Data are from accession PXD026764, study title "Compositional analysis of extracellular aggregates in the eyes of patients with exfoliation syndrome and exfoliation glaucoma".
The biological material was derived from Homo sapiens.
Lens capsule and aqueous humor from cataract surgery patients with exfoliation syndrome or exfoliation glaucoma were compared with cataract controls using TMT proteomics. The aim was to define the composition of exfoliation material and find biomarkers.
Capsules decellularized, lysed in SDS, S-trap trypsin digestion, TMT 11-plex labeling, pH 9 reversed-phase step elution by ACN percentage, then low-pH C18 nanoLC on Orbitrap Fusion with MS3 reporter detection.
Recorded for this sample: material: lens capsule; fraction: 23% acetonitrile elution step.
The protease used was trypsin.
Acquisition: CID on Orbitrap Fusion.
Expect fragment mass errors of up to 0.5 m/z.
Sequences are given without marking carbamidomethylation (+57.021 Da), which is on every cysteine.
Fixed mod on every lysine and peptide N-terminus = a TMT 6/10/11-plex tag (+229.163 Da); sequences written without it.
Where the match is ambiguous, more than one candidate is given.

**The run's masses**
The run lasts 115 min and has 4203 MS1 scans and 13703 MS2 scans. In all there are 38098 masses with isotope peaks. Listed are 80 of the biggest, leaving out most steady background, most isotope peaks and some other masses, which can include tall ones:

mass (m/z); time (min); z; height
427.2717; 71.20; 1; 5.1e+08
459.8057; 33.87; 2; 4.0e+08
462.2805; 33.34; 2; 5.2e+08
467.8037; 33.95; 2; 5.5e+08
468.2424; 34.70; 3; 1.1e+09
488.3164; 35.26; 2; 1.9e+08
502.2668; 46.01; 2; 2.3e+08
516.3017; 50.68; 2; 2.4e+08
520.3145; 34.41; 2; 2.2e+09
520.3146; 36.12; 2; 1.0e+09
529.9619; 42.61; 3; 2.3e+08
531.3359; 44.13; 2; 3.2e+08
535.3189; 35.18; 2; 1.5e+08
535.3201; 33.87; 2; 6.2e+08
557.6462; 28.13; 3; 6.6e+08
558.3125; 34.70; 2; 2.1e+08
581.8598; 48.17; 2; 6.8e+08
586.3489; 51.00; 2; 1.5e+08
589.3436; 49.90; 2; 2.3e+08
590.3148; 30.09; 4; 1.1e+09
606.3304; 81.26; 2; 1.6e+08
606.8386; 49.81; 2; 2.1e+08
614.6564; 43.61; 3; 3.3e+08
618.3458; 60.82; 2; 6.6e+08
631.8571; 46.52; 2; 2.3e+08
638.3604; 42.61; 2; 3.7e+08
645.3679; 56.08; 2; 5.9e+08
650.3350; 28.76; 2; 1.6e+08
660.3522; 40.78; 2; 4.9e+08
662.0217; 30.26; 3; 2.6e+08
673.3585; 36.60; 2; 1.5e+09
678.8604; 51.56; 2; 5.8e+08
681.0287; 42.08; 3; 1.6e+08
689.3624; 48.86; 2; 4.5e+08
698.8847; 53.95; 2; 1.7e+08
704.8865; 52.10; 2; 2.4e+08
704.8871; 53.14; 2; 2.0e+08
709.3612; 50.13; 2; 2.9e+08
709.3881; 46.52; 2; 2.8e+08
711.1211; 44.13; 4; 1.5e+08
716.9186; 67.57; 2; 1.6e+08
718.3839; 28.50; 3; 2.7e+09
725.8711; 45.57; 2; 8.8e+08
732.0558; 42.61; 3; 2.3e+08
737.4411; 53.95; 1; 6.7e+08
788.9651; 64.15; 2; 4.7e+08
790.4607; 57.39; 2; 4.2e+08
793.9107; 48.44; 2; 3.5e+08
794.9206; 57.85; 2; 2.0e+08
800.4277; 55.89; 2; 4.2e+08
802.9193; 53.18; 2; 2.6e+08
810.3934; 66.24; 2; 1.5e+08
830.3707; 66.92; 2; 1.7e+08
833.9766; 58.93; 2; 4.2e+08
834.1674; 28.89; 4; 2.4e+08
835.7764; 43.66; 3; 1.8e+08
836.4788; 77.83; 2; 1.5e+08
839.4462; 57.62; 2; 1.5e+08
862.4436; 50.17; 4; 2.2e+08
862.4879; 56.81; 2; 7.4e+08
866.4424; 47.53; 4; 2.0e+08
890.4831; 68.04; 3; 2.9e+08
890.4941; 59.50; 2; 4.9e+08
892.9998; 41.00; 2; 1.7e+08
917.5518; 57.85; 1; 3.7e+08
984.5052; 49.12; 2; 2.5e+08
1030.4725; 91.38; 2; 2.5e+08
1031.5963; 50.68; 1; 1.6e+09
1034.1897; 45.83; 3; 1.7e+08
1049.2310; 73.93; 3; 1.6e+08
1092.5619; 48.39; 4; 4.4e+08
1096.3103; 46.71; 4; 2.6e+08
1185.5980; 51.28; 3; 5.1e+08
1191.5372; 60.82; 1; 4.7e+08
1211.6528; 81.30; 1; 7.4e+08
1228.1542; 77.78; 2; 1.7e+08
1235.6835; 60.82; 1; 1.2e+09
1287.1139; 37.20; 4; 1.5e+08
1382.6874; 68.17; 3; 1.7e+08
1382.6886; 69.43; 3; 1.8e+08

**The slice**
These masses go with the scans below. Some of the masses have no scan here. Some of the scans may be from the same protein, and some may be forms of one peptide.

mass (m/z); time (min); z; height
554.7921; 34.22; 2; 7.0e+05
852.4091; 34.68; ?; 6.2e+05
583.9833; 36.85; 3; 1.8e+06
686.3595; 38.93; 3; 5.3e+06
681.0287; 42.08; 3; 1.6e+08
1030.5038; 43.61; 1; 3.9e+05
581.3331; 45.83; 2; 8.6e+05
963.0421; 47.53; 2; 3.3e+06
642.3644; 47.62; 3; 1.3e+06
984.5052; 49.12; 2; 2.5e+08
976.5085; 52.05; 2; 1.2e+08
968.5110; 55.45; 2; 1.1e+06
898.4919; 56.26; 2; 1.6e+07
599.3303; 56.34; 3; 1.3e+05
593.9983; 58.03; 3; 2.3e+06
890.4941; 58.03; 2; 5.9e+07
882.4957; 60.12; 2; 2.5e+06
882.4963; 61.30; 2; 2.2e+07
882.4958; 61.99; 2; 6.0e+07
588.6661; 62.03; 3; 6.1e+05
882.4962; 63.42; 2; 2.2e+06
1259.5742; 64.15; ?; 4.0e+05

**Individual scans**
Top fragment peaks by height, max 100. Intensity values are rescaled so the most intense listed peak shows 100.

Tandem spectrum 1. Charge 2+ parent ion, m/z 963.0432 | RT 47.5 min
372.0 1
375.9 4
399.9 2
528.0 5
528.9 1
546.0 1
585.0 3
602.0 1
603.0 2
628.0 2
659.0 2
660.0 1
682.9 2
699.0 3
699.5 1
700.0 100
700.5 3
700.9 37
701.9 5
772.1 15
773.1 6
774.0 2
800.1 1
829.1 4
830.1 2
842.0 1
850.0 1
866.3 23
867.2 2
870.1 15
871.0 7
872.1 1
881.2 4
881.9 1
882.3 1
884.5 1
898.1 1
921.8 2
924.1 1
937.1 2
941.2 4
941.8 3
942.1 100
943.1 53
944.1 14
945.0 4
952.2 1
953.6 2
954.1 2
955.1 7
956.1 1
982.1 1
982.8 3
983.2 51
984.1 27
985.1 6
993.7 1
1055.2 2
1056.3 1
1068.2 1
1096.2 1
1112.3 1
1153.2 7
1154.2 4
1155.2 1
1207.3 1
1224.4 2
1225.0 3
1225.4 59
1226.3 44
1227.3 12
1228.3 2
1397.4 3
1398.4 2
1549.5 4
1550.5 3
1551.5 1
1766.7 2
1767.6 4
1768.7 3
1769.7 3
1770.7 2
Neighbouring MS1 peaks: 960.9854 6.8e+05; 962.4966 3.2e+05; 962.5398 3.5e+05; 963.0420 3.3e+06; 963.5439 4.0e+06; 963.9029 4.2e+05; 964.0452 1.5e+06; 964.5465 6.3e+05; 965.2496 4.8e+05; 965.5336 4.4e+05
Likeliest peptide: GLQGDP[+15.9949]GIP[+15.9949]GP[+15.9949]P[+15.9949]GIK
Est. probability: 0.90
Protein: Collagen alpha-4(IV) chain (COL4A4, P53420)
Assigned peaks: y1 (375.9), b2 (399.9), y3 (546.0), b4 (585.0), y4 (659.0), y4 iso1 (660.0), y12++ (699.0), b5 (700.0), y5 (772.1), y5 iso1 (773.1), y6 (829.1), y6 iso1 (830.1), b7 (870.1), b7 iso1 (871.0), y7 (942.1), y7 iso1 (943.1), parent-H2O++ (953.6), a8 (955.1), b8 (983.2), b8 iso1 (984.1), y8 (1055.2), y8 iso1 (1056.3), b10 (1153.2), b10 iso1 (1154.2), y10 (1225.4), y10 iso1 (1226.3), y12 (1397.4), y12 iso1 (1398.4), b14 (1549.5), b14 iso1 (1550.5)

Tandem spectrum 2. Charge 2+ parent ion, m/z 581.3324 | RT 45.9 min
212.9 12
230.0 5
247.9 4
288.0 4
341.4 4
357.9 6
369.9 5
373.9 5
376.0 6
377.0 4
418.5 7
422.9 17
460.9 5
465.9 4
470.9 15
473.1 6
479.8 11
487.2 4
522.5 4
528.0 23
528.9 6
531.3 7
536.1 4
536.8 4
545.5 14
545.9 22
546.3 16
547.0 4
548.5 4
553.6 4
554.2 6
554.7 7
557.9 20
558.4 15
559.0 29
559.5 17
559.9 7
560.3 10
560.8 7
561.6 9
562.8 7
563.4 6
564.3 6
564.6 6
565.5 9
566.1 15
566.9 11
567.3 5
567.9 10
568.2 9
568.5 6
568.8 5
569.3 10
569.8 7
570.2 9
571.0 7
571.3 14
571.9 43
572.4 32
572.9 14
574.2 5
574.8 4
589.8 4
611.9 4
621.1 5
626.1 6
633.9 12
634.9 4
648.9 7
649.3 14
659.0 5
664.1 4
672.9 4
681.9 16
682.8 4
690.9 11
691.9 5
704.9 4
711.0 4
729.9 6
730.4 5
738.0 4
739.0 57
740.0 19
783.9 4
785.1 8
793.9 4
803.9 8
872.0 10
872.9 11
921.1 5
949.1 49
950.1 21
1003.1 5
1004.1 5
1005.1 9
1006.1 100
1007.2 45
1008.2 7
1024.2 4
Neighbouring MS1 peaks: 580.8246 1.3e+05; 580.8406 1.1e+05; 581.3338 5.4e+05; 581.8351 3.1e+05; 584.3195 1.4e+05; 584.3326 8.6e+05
Likeliest peptide: GALGPGGPLGH
Est. probability: 0.95
Protein: Collagen alpha-4(IV) chain (COL4A4, P53420)
Assigned peaks: y2 (212.9), b2 (357.9), y4 (422.9), b3 (470.9), y5 (479.8), b4 (528.0), b4 iso1 (528.9), y6 (536.8), parent-H2O++ (571.9), y7 (633.9), y7 iso1 (634.9), b6-H2O (664.1), y8 (690.9), y8 iso1 (691.9), b7 (739.0), b7 iso1 (740.0), b9 (949.1), b9 iso1 (950.1), b10 (1006.1), b10 iso1 (1007.2)

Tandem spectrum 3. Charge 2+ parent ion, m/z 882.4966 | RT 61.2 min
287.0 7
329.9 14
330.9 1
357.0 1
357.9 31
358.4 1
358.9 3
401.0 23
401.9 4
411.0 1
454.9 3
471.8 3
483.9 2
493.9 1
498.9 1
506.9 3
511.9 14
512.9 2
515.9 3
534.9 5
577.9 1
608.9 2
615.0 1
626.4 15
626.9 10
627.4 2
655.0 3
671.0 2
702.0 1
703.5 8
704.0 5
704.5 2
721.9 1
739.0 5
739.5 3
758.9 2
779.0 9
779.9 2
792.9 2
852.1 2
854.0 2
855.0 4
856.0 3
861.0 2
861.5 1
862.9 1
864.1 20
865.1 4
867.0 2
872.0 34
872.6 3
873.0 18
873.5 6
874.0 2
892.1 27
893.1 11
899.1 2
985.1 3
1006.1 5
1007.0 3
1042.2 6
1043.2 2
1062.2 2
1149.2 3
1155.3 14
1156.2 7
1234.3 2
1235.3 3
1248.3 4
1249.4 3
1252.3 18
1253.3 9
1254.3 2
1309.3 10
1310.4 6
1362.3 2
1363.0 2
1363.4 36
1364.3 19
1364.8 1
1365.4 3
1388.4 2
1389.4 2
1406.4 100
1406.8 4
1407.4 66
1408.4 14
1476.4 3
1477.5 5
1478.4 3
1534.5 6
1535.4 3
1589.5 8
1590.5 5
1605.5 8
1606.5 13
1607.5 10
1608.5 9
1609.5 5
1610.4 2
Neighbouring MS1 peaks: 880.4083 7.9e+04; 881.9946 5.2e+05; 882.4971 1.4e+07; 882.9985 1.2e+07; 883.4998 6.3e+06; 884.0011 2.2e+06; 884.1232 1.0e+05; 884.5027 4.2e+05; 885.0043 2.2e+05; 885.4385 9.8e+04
Likeliest peptide: GAPGPP[+15.9949]GLP[+15.9949]GSVDLLR
Est. probability: 0.75
Protein: Collagen alpha-4(IV) chain (COL4A4, P53420), if the peptide is right
Assigned peaks: b1 (287.0), a2 (329.9), b2 (357.9), y3 (401.0), y3 iso1 (401.9), b3 (454.9), a4 (483.9), b4-H2O (493.9), b4 (511.9), b4 iso1 (512.9), y4 (515.9), b5 (608.9), y5 (615.0), y12++ (626.4), y13++ (655.0), b6-H2O (704.0), b7 (779.0), b7 iso1 (779.9), y8-NH3 (855.0), y8-NH3 iso1 (856.0), a8 (864.1), y8 (872.0), b8 (892.1), b8 iso1 (893.1), y10 (1042.2), y10 iso1 (1043.2), b11 (1149.2), y11 (1155.3), y11 iso1 (1156.2), y12-H2O (1234.3), y12-NH3 (1235.3), b12 (1248.3), b12 iso1 (1249.4), y12 (1252.3), y12 iso1 (1253.3), y13 (1309.3), y13 iso1 (1310.4), b13 (1363.4), b13 iso1 (1364.3), y14-H2O (1388.4), y14-NH3 (1389.4), y14 (1406.4), b14 (1476.4), y15 (1477.5), y15 iso1 (1478.4), b15 (1589.5), b15 iso1 (1590.5)

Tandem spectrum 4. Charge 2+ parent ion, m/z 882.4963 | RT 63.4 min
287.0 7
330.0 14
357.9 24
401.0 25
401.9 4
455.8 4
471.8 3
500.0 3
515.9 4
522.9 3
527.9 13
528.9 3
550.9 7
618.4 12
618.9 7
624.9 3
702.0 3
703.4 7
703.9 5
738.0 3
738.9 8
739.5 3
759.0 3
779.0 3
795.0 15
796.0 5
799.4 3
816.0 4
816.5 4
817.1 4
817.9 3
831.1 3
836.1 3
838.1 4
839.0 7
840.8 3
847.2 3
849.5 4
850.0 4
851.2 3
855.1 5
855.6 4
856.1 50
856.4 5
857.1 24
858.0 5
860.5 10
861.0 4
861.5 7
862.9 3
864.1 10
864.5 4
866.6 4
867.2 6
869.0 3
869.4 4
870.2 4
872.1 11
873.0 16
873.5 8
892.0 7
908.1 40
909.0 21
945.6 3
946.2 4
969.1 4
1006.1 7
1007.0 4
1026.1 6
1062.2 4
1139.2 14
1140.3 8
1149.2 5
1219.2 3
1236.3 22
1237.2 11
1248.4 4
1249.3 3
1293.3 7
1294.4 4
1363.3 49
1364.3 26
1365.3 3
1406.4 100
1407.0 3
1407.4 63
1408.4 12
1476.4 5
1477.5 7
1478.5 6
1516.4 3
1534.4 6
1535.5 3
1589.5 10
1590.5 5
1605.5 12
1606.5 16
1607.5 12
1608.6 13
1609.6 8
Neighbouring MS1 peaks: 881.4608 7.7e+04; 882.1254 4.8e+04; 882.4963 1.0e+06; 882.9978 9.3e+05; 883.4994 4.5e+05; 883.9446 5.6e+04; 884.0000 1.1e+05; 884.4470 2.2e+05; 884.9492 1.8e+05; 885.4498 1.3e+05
Likeliest peptide: GAP[+15.9949]GPP[+15.9949]GLPGSVDLLR
Est. probability: 0.85
Protein: Collagen alpha-4(IV) chain (COL4A4, P53420)
Assigned peaks: b1 (287.0), a2 (330.0), b2 (357.9), y3 (401.0), y3 iso1 (401.9), a4 (500.0), y4 (515.9), b4 (527.9), b4 iso1 (528.9), y12++ (618.4), b5 (624.9), y6 (702.0), b6 (738.0), y7 (759.0), b7 (795.0), b7 iso1 (796.0), y8-H2O (838.1), y8 (856.1), parent-H2O++ (873.0), b8 (908.1), b8 iso1 (909.0), y10 (1026.1), b10 (1062.2), y11 (1139.2), y11 iso1 (1140.3), b11 (1149.2), y12 (1236.3), y12 iso1 (1237.2), b12 (1248.4), b12 iso1 (1249.3), y13 (1293.3), y13 iso1 (1294.4), b13 (1363.3), b13 iso1 (1364.3), y14 (1406.4), b14 (1476.4), y15 (1477.5), y15 iso1 (1478.5), b15 (1589.5), b15 iso1 (1590.5)

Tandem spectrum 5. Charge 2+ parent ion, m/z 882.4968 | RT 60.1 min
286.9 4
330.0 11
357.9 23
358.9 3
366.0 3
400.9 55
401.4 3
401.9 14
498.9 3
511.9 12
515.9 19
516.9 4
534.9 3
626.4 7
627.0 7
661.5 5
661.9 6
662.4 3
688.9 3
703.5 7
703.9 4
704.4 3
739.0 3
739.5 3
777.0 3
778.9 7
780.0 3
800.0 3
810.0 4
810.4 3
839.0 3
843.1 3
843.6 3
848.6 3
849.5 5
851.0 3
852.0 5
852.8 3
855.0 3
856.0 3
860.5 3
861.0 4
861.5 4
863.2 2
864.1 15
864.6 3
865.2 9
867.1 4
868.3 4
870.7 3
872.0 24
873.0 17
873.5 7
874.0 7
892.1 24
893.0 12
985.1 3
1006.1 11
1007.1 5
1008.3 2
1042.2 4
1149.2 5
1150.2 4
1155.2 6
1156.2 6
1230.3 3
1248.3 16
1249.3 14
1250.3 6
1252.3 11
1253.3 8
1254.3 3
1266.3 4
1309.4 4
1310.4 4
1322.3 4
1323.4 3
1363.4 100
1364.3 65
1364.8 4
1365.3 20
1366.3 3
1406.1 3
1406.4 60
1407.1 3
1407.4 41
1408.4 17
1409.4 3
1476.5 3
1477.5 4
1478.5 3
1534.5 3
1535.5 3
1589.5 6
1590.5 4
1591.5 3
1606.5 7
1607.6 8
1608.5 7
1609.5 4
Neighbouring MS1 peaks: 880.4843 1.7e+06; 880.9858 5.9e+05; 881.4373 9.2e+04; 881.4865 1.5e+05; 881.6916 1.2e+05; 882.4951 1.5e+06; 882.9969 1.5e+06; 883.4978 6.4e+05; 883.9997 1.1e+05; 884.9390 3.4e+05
Same precursor as scan 4, but 3 min earlier. A modification may sit on another residue here, which would move the fragments between the two sites. Recurring here: that scan's b12, b13, b14, b15, y3, y4, y14 and y15.
Likeliest peptide: GAPGPP[+15.9949]GLP[+15.9949]GSVDLLR
Est. probability: 0.70
Protein: Collagen alpha-4(IV) chain (COL4A4, P53420), if the peptide is right
Assigned peaks: b1 (286.9), a2 (330.0), b2 (357.9), b2 iso1 (358.9), y3 (400.9), b4 (511.9), y4 (515.9), y4 iso1 (516.9), a8 (864.1), y8 (872.0), y8 iso1 (873.0), b8 (892.1), b8 iso1 (893.0), y10 (1042.2), b11 (1149.2), b11 iso1 (1150.2), y11 (1155.2), b12-H2O (1230.3), b12 (1248.3), b12 iso1 (1249.3), y12 (1252.3), y12 iso1 (1253.3), y13 (1309.4), y13 iso1 (1310.4), b13 (1363.4), b13 iso1 (1364.3), y14 (1406.4), b14 (1476.5), y15 (1477.5), y15 iso1 (1478.5), b15 (1589.5), b15 iso1 (1590.5)

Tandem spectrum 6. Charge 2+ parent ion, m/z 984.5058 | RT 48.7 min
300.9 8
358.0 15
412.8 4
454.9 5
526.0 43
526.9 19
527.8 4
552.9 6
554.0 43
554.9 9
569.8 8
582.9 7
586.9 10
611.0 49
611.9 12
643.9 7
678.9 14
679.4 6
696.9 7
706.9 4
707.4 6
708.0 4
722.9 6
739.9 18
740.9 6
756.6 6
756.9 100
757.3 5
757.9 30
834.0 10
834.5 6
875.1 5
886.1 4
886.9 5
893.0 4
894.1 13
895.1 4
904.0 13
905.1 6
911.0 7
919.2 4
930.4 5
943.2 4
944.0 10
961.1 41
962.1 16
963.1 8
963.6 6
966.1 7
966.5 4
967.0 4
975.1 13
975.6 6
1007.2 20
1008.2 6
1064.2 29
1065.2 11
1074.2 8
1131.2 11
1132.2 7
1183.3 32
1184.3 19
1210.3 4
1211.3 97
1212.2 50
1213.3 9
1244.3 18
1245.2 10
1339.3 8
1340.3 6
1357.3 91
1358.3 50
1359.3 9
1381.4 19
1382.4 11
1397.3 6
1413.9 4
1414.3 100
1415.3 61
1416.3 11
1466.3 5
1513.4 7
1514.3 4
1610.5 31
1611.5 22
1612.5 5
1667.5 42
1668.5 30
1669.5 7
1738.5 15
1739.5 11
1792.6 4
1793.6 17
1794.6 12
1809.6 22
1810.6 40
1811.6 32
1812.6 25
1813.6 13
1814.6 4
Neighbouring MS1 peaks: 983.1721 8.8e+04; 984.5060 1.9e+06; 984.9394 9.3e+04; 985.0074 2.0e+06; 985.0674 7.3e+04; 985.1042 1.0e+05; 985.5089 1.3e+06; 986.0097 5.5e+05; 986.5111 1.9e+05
Likeliest peptide: AGPVGP[+15.9949]P[+15.9949]GLGFP[+15.9949]GP[+15.9949]P[+15.9949]GER
Est. probability: 0.75
Protein: Collagen alpha-4(IV) chain (COL4A4, P53420), if the peptide is right
Assigned peaks: b1 (300.9), b2 (358.0), b3 (454.9), b4 (554.0), b4 iso1 (554.9), y5-NH3 (569.8), y5 (586.9), b5 (611.0), b5 iso1 (611.9), y6 (643.9), y13++ (678.9), y14++ (707.4), y7-NH3 (739.9), y7-NH3 iso1 (740.9), y7 (756.9), y17++ (834.0), y8-H2O (886.1), b8 (894.1), b8 iso1 (895.1), y8 (904.0), y8 iso1 (905.1), y9-H2O (943.2), y9-NH3 (944.0), y9 (961.1), y9 iso1 (962.1), parent-H2O++ (975.1), b9 (1007.2), b9 iso1 (1008.2), b10 (1064.2), b10 iso1 (1065.2), y10 (1074.2), y11 (1131.2), y11 iso1 (1132.2), b11 (1211.3), b11 iso1 (1212.2), y12 (1244.3), y12 iso1 (1245.2), y13-H2O (1339.3), y13 (1357.3), y13 iso1 (1358.3), b13 (1381.4), b13 iso1 (1382.4), y14-NH3 (1397.3), y14 (1414.3), y14 iso1 (1415.3), a14 (1466.3), y15 (1513.4), y15 iso1 (1514.3), y16 (1610.5), y16 iso1 (1611.5), y17 (1667.5), y17 iso1 (1668.5), b17 (1793.6), b17 iso1 (1794.6)

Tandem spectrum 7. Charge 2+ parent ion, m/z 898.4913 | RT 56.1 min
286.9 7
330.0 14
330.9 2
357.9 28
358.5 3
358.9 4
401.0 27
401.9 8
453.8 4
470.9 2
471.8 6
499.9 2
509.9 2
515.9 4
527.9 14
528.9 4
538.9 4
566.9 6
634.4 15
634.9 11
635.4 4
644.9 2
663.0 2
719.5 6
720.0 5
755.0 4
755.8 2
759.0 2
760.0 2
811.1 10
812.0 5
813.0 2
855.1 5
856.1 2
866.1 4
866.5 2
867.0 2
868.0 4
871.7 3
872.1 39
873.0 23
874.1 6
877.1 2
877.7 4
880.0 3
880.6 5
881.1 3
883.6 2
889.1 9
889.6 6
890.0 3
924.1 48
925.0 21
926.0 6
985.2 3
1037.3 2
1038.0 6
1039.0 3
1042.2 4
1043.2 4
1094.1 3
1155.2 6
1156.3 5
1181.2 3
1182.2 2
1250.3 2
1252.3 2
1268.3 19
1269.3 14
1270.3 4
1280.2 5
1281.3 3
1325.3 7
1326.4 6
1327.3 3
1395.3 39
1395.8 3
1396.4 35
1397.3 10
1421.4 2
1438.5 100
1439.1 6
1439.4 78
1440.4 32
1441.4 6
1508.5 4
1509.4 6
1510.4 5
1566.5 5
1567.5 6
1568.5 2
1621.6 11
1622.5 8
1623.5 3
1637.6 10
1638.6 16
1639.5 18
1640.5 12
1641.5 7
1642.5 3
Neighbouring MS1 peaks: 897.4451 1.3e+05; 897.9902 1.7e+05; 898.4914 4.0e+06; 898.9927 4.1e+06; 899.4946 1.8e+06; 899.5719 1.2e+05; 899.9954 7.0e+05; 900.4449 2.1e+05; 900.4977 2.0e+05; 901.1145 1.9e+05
Relative to scan 4, this peptide measures about 31.99 Da heavier. Shared peaks include scan 4's b1, b2, b4, y3, y4 and y7. Moved by the same mass: that scan's b10 to 1094.1, b11 to 1181.2, b12 to 1280.2, b13 to 1395.3, b14 to 1508.5.
Likeliest peptide: GAP[+15.9949]GP[+15.9949]P[+15.9949]GLP[+15.9949]GSVDLLR
Est. probability: 0.90
Protein: Collagen alpha-4(IV) chain (COL4A4, P53420)
Assigned peaks: b1 (286.9), a2 (330.0), b2 (357.9), y3 (401.0), y3 iso1 (401.9), b3 (470.9), a4 (499.9), y4 (515.9), b4 (527.9), b4 iso1 (528.9), y12++ (634.4), y7 (759.0), b7 (811.1), b7 iso1 (812.0), y8-NH3 (855.1), y8-NH3 iso1 (856.1), y8 (872.1), y8 iso1 (873.0), parent-H2O++ (889.1), b8 (924.1), b8 iso1 (925.0), y9 (985.2), b9 (1037.3), y10 (1042.2), b10 (1094.1), y11 (1155.2), y11 iso1 (1156.3), b11 (1181.2), b11 iso1 (1182.2), y12 (1268.3), y12 iso1 (1269.3), b12 (1280.2), b12 iso1 (1281.3), y13 (1325.3), y13 iso1 (1326.4), b13 (1395.3), y14-NH3 (1421.4), y14 (1438.5), b14 (1508.5), y15 (1509.4), y15 iso1 (1510.4), b15 (1621.6), b15 iso1 (1622.5)

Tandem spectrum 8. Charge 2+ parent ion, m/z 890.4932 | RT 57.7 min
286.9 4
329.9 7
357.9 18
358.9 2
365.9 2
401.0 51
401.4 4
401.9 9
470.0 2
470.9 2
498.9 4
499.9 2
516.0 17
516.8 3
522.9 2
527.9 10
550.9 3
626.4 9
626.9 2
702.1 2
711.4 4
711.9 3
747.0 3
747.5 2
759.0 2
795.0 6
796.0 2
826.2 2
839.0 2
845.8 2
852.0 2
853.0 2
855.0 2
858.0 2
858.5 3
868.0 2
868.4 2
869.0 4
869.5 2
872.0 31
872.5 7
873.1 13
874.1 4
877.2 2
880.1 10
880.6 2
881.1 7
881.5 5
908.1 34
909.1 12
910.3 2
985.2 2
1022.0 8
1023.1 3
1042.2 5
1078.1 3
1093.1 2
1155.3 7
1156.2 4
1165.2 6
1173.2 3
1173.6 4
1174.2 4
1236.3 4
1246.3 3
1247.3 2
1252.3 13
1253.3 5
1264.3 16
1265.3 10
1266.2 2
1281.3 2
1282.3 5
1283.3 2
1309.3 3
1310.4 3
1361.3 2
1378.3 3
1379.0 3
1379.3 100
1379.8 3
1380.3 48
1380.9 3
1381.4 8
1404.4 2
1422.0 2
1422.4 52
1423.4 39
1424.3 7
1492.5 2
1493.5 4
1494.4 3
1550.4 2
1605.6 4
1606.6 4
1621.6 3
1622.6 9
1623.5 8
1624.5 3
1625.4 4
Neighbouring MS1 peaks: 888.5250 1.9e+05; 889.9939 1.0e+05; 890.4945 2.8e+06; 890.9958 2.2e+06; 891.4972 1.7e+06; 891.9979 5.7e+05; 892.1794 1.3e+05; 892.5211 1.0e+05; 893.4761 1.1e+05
Compared with scan 4, this peptide measures about 15.99 Da heavier. The peaks in common include scan 4's b1, b2, b4, b8, y3, y4, y6 and y7. Shifted by that mass: scan 4's b11 to 1165.2, b12 to 1264.3, b13 to 1379.3, b14 to 1492.5, b15 to 1605.6.
Likeliest peptide: GAP[+15.9949]GPP[+15.9949]GLP[+15.9949]GSVDLLR
Est. probability: 0.85
Protein: Collagen alpha-4(IV) chain (COL4A4, P53420)
Assigned peaks: b1 (286.9), a2 (329.9), b2 (357.9), b2 iso1 (358.9), y3 (401.0), b3 (470.9), y4-NH3 (498.9), y4 (516.0), y4 iso1 (516.8), b4 (527.9), y12++ (626.4), y6 (702.1), y15++ (747.0), y7 (759.0), y8 (872.0), b8 (908.1), b8 iso1 (909.1), y9 (985.2), y10 (1042.2), y11 (1155.3), y11 iso1 (1156.2), b11 (1165.2), b12-H2O (1246.3), b12-H2O iso1 (1247.3), y12 (1252.3), y12 iso1 (1253.3), b12 (1264.3), b12 iso1 (1265.3), y13 (1309.3), y13 iso1 (1310.4), b13-H2O (1361.3), b13 (1379.3), y14-H2O (1404.4), y14 (1422.4), y14 iso1 (1423.4), b14 (1492.5), y15 (1493.5), y15 iso1 (1494.4), b15 (1605.6), b15 iso1 (1606.6)

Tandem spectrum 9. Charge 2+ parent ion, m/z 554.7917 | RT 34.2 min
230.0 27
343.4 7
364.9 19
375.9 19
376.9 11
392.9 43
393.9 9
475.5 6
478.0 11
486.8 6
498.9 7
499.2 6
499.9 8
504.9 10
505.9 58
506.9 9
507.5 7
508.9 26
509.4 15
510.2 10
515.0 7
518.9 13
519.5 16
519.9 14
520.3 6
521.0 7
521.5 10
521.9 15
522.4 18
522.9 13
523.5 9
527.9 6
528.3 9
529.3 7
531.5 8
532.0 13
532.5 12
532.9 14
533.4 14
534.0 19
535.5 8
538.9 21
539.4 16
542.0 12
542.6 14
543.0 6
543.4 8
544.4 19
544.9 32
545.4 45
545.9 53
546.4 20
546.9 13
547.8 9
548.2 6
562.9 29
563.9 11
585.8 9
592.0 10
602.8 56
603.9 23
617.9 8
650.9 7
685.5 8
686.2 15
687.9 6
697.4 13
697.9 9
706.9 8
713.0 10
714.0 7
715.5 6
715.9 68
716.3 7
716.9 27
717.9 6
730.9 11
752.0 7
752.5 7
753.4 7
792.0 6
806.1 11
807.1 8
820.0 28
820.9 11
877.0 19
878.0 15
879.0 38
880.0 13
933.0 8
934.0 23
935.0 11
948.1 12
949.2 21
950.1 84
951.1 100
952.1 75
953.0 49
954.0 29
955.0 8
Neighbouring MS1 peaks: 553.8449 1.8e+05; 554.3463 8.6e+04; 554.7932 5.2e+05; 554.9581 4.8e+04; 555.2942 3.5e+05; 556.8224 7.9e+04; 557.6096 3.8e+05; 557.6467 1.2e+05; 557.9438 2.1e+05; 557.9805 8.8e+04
Likeliest peptide: YIGPCGGR
Est. probability: 0.95
Protein: Collagen alpha-4(IV) chain (COL4A4, P53420)
Assigned peaks: a1 (364.9), b1 (392.9), b1 iso1 (393.9), a2 (478.0), b2 (505.9), b2 iso1 (506.9), y5-H2O (527.9), parent-H2O++ (545.4), y5 (545.9), b3 (562.9), b3 iso1 (563.9), y6 (602.8), y6 iso1 (603.9), y7 (715.9), b5 (820.0), b5 iso1 (820.9), b6 (877.0), b7 (934.0), b7 iso1 (935.0)

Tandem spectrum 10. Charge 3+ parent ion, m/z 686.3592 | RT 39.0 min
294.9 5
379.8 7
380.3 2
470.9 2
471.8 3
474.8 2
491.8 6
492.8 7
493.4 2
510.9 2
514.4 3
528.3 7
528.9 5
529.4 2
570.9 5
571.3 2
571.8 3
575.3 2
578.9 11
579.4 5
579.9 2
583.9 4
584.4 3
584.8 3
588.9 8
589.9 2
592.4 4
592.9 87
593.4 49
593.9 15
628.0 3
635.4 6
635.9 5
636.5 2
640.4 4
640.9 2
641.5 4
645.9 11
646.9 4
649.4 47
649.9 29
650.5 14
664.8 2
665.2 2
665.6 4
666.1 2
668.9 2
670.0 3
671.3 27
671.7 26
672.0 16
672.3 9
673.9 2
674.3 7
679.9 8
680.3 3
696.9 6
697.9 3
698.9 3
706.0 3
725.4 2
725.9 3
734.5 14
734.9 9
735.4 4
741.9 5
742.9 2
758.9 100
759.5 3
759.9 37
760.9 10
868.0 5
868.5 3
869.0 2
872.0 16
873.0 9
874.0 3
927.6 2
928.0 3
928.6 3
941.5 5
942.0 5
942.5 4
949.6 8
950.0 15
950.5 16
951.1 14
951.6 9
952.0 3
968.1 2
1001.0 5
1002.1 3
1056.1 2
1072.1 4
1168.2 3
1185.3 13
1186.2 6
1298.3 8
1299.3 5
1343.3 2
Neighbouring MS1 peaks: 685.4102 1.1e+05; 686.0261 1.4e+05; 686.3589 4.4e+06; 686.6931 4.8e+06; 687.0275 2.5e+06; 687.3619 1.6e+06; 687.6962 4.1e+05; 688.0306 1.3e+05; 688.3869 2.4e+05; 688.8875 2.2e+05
Likeliest peptide: GRP[+15.9949]GTP[+15.9949]GTAEIP[+15.9949]GPP[+15.9949]GFR
Est. probability: 0.65
Protein: Collagen alpha-4(IV) chain (COL4A4, P53420), if the peptide is right
Assigned peaks: y5 (588.9), y5 iso1 (589.9), b10++ (592.9), y6 (645.9), y6 iso1 (646.9), b11++ (649.4), y13++ (672.0), b13++ (734.5), y7 (758.9), y8 (872.0), y8 iso1 (873.0), y9 (1001.0), y9 iso1 (1002.1), b9 (1056.1), y10 (1072.1), b10 (1185.3), b10 iso1 (1186.2), b11 (1298.3), b11 iso1 (1299.3), y13 (1343.3)

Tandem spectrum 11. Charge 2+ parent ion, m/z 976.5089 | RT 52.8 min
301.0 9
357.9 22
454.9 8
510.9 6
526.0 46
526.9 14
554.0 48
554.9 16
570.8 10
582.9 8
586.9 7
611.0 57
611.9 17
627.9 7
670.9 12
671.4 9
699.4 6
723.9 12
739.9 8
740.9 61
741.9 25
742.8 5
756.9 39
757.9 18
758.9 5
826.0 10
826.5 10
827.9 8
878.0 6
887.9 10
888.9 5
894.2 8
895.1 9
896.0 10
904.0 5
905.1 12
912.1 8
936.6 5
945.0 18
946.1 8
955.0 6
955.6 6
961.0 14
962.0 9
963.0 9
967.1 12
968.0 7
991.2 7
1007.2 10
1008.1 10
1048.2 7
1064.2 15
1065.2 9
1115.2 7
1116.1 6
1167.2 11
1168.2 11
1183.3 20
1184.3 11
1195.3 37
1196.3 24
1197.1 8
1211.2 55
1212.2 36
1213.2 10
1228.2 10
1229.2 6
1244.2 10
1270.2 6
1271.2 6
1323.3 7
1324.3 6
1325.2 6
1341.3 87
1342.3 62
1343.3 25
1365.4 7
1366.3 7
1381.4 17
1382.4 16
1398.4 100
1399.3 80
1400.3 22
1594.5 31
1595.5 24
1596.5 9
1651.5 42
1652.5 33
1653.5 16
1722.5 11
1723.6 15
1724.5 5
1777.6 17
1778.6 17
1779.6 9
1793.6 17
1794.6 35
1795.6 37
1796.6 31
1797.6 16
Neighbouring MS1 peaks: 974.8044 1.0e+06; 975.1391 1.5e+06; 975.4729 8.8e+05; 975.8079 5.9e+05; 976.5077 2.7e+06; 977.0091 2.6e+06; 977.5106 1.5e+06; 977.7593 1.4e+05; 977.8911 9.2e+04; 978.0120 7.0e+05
Likeliest peptide: AGPVGP[+15.9949]P[+15.9949]GLGFP[+15.9949]GPP[+15.9949]GER
Est. probability: 0.60
Not ruled out: AGPVGPP[+15.9949]GLGFP[+15.9949]GP[+15.9949]P[+15.9949]GER, 0.10
These differ only in where the modification sits.
Protein: Collagen alpha-4(IV) chain (COL4A4, P53420), if the peptide is right
Assigned peaks under the best match: b1 (301.0), b2 (357.9), b3 (454.9), b4 (554.0), b4 iso1 (554.9), b5 or y6-NH3 (611.0), y6 (627.9), y7 (740.9), y7 iso1 (741.9), y17++ (826.0), b8 (894.2), parent-H2O++ (967.1), b9 (1007.2), b10 (1064.2), b10 iso1 (1065.2), y11 (1115.2), y11 iso1 (1116.1), b11 or y12-NH3 (1211.2), y12 (1228.2), y12 iso1 (1229.2), y13-H2O (1323.3), y13 (1341.3), y13 iso1 (1342.3), b13 or y14-NH3 (1381.4), y14 (1398.4), y14 iso1 (1399.3), y16 (1594.5), y16 iso1 (1595.5), y17 (1651.5), y17 iso1 (1652.5), b17 (1777.6), b17 iso1 (1778.6)

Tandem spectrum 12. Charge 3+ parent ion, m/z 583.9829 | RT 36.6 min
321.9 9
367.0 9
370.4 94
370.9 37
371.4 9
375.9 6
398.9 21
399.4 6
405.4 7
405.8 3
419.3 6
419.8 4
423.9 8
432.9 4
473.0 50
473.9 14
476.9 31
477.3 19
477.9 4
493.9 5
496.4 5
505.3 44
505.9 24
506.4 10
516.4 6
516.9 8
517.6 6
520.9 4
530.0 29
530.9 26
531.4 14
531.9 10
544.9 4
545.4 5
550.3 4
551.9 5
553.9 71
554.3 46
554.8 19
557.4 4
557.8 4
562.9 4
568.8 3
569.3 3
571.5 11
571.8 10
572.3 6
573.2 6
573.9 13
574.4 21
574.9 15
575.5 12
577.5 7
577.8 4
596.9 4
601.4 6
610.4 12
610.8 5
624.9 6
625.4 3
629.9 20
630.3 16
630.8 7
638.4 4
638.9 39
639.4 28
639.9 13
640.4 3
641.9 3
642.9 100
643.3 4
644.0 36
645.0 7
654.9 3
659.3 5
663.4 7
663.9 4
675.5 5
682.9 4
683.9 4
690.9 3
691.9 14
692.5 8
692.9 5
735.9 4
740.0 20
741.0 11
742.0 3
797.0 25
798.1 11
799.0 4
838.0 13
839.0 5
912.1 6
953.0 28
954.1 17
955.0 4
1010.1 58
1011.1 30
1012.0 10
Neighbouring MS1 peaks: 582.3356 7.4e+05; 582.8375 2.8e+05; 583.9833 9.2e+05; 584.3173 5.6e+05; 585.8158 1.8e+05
Likeliest peptide: HGPP[+15.9949]GFDGPP[+15.9949]GPK
Est. probability: 0.65
Protein: Collagen alpha-4(IV) chain (COL4A4, P53420), if the peptide is right
Assigned peaks: y4++ (321.9), b1 (367.0), y5++ (370.4), y1 (375.9), y6++ (398.9), b2 (423.9), y2 (473.0), y2 iso1 (473.9), b7++ (476.9), b8++ (505.3), b3 (520.9), y3 or y8++ (530.0), b9++ (553.9), b10++ (610.4), b11++ (638.9), y4 (642.9), b5 (690.9), y12++ (691.9), y5 (740.0), y5 iso1 (741.0), y6 (797.0), y6 iso1 (798.1), b6 (838.0), b6 iso1 (839.0), y7 (912.1), b7 (953.0), b7 iso1 (954.1), b8 (1010.1), b8 iso1 (1011.1)

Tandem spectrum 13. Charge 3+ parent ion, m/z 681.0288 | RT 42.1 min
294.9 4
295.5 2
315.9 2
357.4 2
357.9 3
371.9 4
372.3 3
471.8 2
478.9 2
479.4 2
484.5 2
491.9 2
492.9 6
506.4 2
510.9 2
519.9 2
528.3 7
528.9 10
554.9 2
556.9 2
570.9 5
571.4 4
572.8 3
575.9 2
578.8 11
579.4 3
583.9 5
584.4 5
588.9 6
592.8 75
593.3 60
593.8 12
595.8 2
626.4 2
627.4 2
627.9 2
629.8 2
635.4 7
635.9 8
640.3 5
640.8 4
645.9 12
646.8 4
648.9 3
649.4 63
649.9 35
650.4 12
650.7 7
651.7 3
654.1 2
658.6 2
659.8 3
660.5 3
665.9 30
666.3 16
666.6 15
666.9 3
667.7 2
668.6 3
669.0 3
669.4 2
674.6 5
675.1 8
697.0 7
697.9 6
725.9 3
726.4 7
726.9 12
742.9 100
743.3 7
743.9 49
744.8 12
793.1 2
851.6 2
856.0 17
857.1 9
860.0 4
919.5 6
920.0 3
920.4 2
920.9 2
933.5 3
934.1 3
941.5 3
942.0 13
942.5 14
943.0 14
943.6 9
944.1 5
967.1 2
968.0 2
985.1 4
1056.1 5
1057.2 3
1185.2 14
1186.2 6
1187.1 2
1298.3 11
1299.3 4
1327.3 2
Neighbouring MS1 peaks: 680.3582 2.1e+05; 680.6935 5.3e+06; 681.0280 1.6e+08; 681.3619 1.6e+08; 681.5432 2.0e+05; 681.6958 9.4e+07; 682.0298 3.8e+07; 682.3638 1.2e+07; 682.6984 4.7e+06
Likeliest peptide: GRP[+15.9949]GTP[+15.9949]GTAEIPGPP[+15.9949]GFR
Est. probability: 0.55
Protein: Collagen alpha-4(IV) chain (COL4A4, P53420), if the peptide is right
Assigned peaks: y4 (491.9), y10++ or b9++ (528.9), y11++ (578.8), y5 (588.9), b10++ (592.8), y6 (645.9), y6 iso1 (646.8), b11++ (649.4), b5-NH3 (697.0), b13++ (726.9), y7 (742.9), y8 (856.0), y8 iso1 (857.1), b10 (1185.2), b10 iso1 (1186.2), b11 (1298.3), b11 iso1 (1299.3), y13 (1327.3)

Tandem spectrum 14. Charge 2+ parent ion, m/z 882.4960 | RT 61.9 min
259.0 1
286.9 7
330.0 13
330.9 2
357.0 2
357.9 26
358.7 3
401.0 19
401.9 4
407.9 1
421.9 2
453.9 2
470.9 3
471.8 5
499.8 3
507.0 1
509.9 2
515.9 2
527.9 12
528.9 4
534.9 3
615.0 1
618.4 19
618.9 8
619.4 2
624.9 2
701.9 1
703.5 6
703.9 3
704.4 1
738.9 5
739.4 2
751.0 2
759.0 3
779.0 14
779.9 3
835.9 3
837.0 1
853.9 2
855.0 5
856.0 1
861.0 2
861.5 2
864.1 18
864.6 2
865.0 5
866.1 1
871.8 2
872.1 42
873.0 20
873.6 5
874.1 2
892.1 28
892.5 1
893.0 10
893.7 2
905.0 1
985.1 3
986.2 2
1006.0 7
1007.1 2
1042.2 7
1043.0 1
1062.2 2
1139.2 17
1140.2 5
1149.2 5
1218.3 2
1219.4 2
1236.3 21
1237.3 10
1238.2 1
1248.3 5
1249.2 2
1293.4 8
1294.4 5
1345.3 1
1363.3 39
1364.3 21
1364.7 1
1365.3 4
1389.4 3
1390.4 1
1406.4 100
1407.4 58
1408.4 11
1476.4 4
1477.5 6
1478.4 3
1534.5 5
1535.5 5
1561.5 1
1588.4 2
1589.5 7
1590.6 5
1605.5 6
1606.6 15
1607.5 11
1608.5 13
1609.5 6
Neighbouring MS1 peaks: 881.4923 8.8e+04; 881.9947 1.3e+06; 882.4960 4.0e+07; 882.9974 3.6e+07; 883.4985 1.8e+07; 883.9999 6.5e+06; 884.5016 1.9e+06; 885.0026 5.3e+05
Same precursor as scan 4. A modification may sit on another residue here, which would move the fragments between the two sites. Shared peaks include scan 4's y3, y7, y11, y12, y12++, y13, y14 and y15.
Likeliest peptide: GAP[+15.9949]GPPGLP[+15.9949]GSVDLLR
Est. probability: 0.90
Protein: Collagen alpha-4(IV) chain (COL4A4, P53420)
Assigned peaks: b1 (286.9), a2 (330.0), b2 (357.9), y3 (401.0), y3 iso1 (401.9), b3-NH3 (453.9), b3 (470.9), b4 (527.9), b4 iso1 (528.9), y5 (615.0), y12++ (618.4), b5 (624.9), y7 (759.0), b7 (779.0), b7 iso1 (779.9), y8-NH3 (855.0), y8-NH3 iso1 (856.0), a8 (864.1), y8 (872.1), y8 iso1 (873.0), b8 (892.1), y9 (985.1), y9 iso1 (986.2), y10 (1042.2), b10 (1062.2), y11 (1139.2), y11 iso1 (1140.2), b11 (1149.2), y12-NH3 (1219.4), y12 (1236.3), y12 iso1 (1237.3), b12 (1248.3), b12 iso1 (1249.2), y13 (1293.4), y13 iso1 (1294.4), b13-H2O (1345.3), b13 (1363.3), b13 iso1 (1364.3), y14-NH3 (1389.4), y14-NH3 iso1 (1390.4), y14 (1406.4), y14 iso1 (1407.4), b14 (1476.4), y15 (1477.5), y15 iso1 (1478.4), b15 (1589.5), b15 iso1 (1590.6)

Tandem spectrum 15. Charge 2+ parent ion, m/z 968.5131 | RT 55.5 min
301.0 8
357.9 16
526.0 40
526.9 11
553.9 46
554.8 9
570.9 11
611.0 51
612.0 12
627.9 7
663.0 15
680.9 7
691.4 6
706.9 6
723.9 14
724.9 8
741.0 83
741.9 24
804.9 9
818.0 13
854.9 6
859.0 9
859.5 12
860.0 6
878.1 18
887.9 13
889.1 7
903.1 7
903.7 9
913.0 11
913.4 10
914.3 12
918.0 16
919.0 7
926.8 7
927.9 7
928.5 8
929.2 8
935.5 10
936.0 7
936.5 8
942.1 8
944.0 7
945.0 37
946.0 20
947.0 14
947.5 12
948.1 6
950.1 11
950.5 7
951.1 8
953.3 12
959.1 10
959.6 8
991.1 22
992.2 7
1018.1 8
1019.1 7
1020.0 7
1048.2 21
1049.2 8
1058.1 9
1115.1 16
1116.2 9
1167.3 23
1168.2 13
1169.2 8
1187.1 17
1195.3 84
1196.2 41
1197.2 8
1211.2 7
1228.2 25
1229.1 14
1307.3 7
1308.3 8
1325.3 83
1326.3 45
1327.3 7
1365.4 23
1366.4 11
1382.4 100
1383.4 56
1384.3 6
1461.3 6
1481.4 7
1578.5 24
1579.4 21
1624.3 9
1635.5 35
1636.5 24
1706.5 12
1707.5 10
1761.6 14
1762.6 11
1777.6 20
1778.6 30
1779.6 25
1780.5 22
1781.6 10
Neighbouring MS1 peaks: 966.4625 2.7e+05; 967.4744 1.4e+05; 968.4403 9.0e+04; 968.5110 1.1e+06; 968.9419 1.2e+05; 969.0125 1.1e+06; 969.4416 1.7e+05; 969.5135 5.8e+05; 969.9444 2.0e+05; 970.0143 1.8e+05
Likeliest peptide: AGPVGPP[+15.9949]GLGFP[+15.9949]GPP[+15.9949]GER
Est. probability: 0.65
Protein: Collagen alpha-4(IV) chain (COL4A4, P53420), if the peptide is right
Assigned peaks: b1 (301.0), b2 (357.9), a4 (526.0), b4 (553.9), b4 iso1 (554.8), y5 (570.9), b5 (611.0), b5 iso1 (612.0), y6 (627.9), y13++ (663.0), y14++ (691.4), y7-NH3 (723.9), y7-NH3 iso1 (724.9), y7 (741.0), y7 iso1 (741.9), b8 (878.1), y9 (945.0), y9 iso1 (946.0), parent-H2O++ (959.1), b9 (991.1), b9 iso1 (992.2), b10 (1048.2), b10 iso1 (1049.2), y10 (1058.1), y11 (1115.1), y11 iso1 (1116.2), b11 (1195.3), b11 iso1 (1196.2), y12-NH3 (1211.2), y12 (1228.2), y12 iso1 (1229.1), y13-H2O (1307.3), b12 or y13-NH3 (1308.3), y13 (1325.3), y13 iso1 (1326.3), b13 (1365.4), b13 iso1 (1366.4), y14 (1382.4), y14 iso1 (1383.4), y15 (1481.4), y16 (1578.5), y16 iso1 (1579.4), y17 (1635.5), y17 iso1 (1636.5), b17 (1761.6), b17 iso1 (1762.6)

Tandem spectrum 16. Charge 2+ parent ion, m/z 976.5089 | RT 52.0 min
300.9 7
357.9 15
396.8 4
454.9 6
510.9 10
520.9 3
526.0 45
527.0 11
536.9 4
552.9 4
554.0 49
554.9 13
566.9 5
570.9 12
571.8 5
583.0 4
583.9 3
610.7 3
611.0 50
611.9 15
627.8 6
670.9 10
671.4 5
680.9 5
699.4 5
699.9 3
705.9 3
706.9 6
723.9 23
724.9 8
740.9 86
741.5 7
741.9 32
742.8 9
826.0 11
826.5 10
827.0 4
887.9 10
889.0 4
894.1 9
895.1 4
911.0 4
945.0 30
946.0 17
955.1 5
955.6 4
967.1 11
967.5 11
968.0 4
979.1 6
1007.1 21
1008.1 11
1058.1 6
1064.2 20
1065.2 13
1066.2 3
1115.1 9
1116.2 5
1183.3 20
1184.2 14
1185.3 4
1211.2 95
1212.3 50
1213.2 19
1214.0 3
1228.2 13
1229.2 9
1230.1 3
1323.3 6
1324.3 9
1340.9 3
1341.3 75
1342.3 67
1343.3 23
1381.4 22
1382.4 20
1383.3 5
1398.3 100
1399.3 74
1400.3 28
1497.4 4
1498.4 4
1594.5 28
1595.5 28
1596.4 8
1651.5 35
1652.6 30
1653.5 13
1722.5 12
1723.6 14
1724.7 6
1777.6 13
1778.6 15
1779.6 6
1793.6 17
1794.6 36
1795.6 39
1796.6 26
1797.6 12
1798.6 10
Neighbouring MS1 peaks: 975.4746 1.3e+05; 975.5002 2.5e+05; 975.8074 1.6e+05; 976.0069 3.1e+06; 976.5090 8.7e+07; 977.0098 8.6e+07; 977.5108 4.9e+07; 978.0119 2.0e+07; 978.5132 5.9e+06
Likeliest peptide: AGPVGP[+15.9949]P[+15.9949]GLGFP[+15.9949]GPP[+15.9949]GER
Est. probability: 0.70
Protein: Collagen alpha-4(IV) chain (COL4A4, P53420), if the peptide is right
Assigned peaks: b1 (300.9), b2 (357.9), b3 (454.9), a4 (526.0), y5-H2O (552.9), b4 (554.0), b4 iso1 (554.9), y5 (570.9), y5 iso1 (571.8), a5 (583.0), b5 (611.0), b5 iso1 (611.9), y6 (627.8), y13++ (670.9), y14++ (699.4), b6 or y7-NH3 (723.9), y7 (740.9), y17++ (826.0), y8 (887.9), y8 iso1 (889.0), b8 (894.1), b8 iso1 (895.1), y9 (945.0), y9 iso1 (946.0), parent-H2O++ (967.1), b9 (1007.1), b9 iso1 (1008.1), y10 (1058.1), b10 (1064.2), b10 iso1 (1065.2), y11 (1115.1), y11 iso1 (1116.2), b11 (1211.2), b11 iso1 (1212.3), y12 (1228.2), y12 iso1 (1229.2), y13-H2O (1323.3), b12 (1324.3), y13 (1341.3), y13 iso1 (1342.3), b13 (1381.4), b13 iso1 (1382.4), y14 (1398.3), y14 iso1 (1399.3), y15 (1497.4), y15 iso1 (1498.4), y16 (1594.5), y16 iso1 (1595.5), y17 (1651.5), y17 iso1 (1652.6), b17 (1777.6), b17 iso1 (1778.6)

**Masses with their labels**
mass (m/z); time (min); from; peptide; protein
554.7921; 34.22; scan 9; YIGPCGGR; COL4A4
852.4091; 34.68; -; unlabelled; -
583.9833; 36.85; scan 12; HGPP[+15.9949]GFDGPP[+15.9949]GPK (uncertain); COL4A4, if the peptide is right
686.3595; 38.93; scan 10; GRP[+15.9949]GTP[+15.9949]GTAEIP[+15.9949]GPP[+15.9949]GFR (uncertain); COL4A4, if the peptide is right
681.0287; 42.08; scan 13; GRP[+15.9949]GTP[+15.9949]GTAEIPGPP[+15.9949]GFR (uncertain); COL4A4, if the peptide is right
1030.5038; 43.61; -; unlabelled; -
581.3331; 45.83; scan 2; GALGPGGPLGH; COL4A4
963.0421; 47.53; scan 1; GLQGDP[+15.9949]GIP[+15.9949]GP[+15.9949]P[+15.9949]GIK; COL4A4
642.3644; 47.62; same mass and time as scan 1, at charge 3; GLQGDP[+15.9949]GIP[+15.9949]GP[+15.9949]P[+15.9949]GIK; COL4A4
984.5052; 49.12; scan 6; AGPVGP[+15.9949]P[+15.9949]GLGFP[+15.9949]GP[+15.9949]P[+15.9949]GER (uncertain); COL4A4, if the peptide is right
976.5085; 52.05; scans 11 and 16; AGPVGP[+15.9949]P[+15.9949]GLGFP[+15.9949]GPP[+15.9949]GER (uncertain); COL4A4, if the peptide is right
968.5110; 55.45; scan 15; AGPVGPP[+15.9949]GLGFP[+15.9949]GPP[+15.9949]GER (uncertain); COL4A4, if the peptide is right
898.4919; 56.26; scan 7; GAP[+15.9949]GP[+15.9949]P[+15.9949]GLP[+15.9949]GSVDLLR; COL4A4
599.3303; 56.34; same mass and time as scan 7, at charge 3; GAP[+15.9949]GP[+15.9949]P[+15.9949]GLP[+15.9949]GSVDLLR; COL4A4
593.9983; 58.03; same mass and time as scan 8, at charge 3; GAP[+15.9949]GPP[+15.9949]GLP[+15.9949]GSVDLLR; COL4A4
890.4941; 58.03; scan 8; GAP[+15.9949]GPP[+15.9949]GLP[+15.9949]GSVDLLR; COL4A4
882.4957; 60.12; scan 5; GAPGPP[+15.9949]GLP[+15.9949]GSVDLLR (uncertain); COL4A4, if the peptide is right
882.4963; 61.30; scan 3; GAPGPP[+15.9949]GLP[+15.9949]GSVDLLR (uncertain); COL4A4, if the peptide is right
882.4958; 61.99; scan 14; GAP[+15.9949]GPPGLP[+15.9949]GSVDLLR; COL4A4
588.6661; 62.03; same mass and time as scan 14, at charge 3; GAP[+15.9949]GPPGLP[+15.9949]GSVDLLR; COL4A4
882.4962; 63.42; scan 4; GAP[+15.9949]GPP[+15.9949]GLPGSVDLLR; COL4A4
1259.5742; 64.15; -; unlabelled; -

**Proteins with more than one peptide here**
- Scans 1, 2, 4, 7, 8, 9 and 14: 4 peptides of Collagen alpha-4(IV) chain (COL4A4, P53420). These scans cover residues 43-50, 155-165, 1154-1168 and 1273-1288 of its 1690 residues. Scans 3, 5, 6, 10, 11, 12, 13, 15 and 16 may belong here too.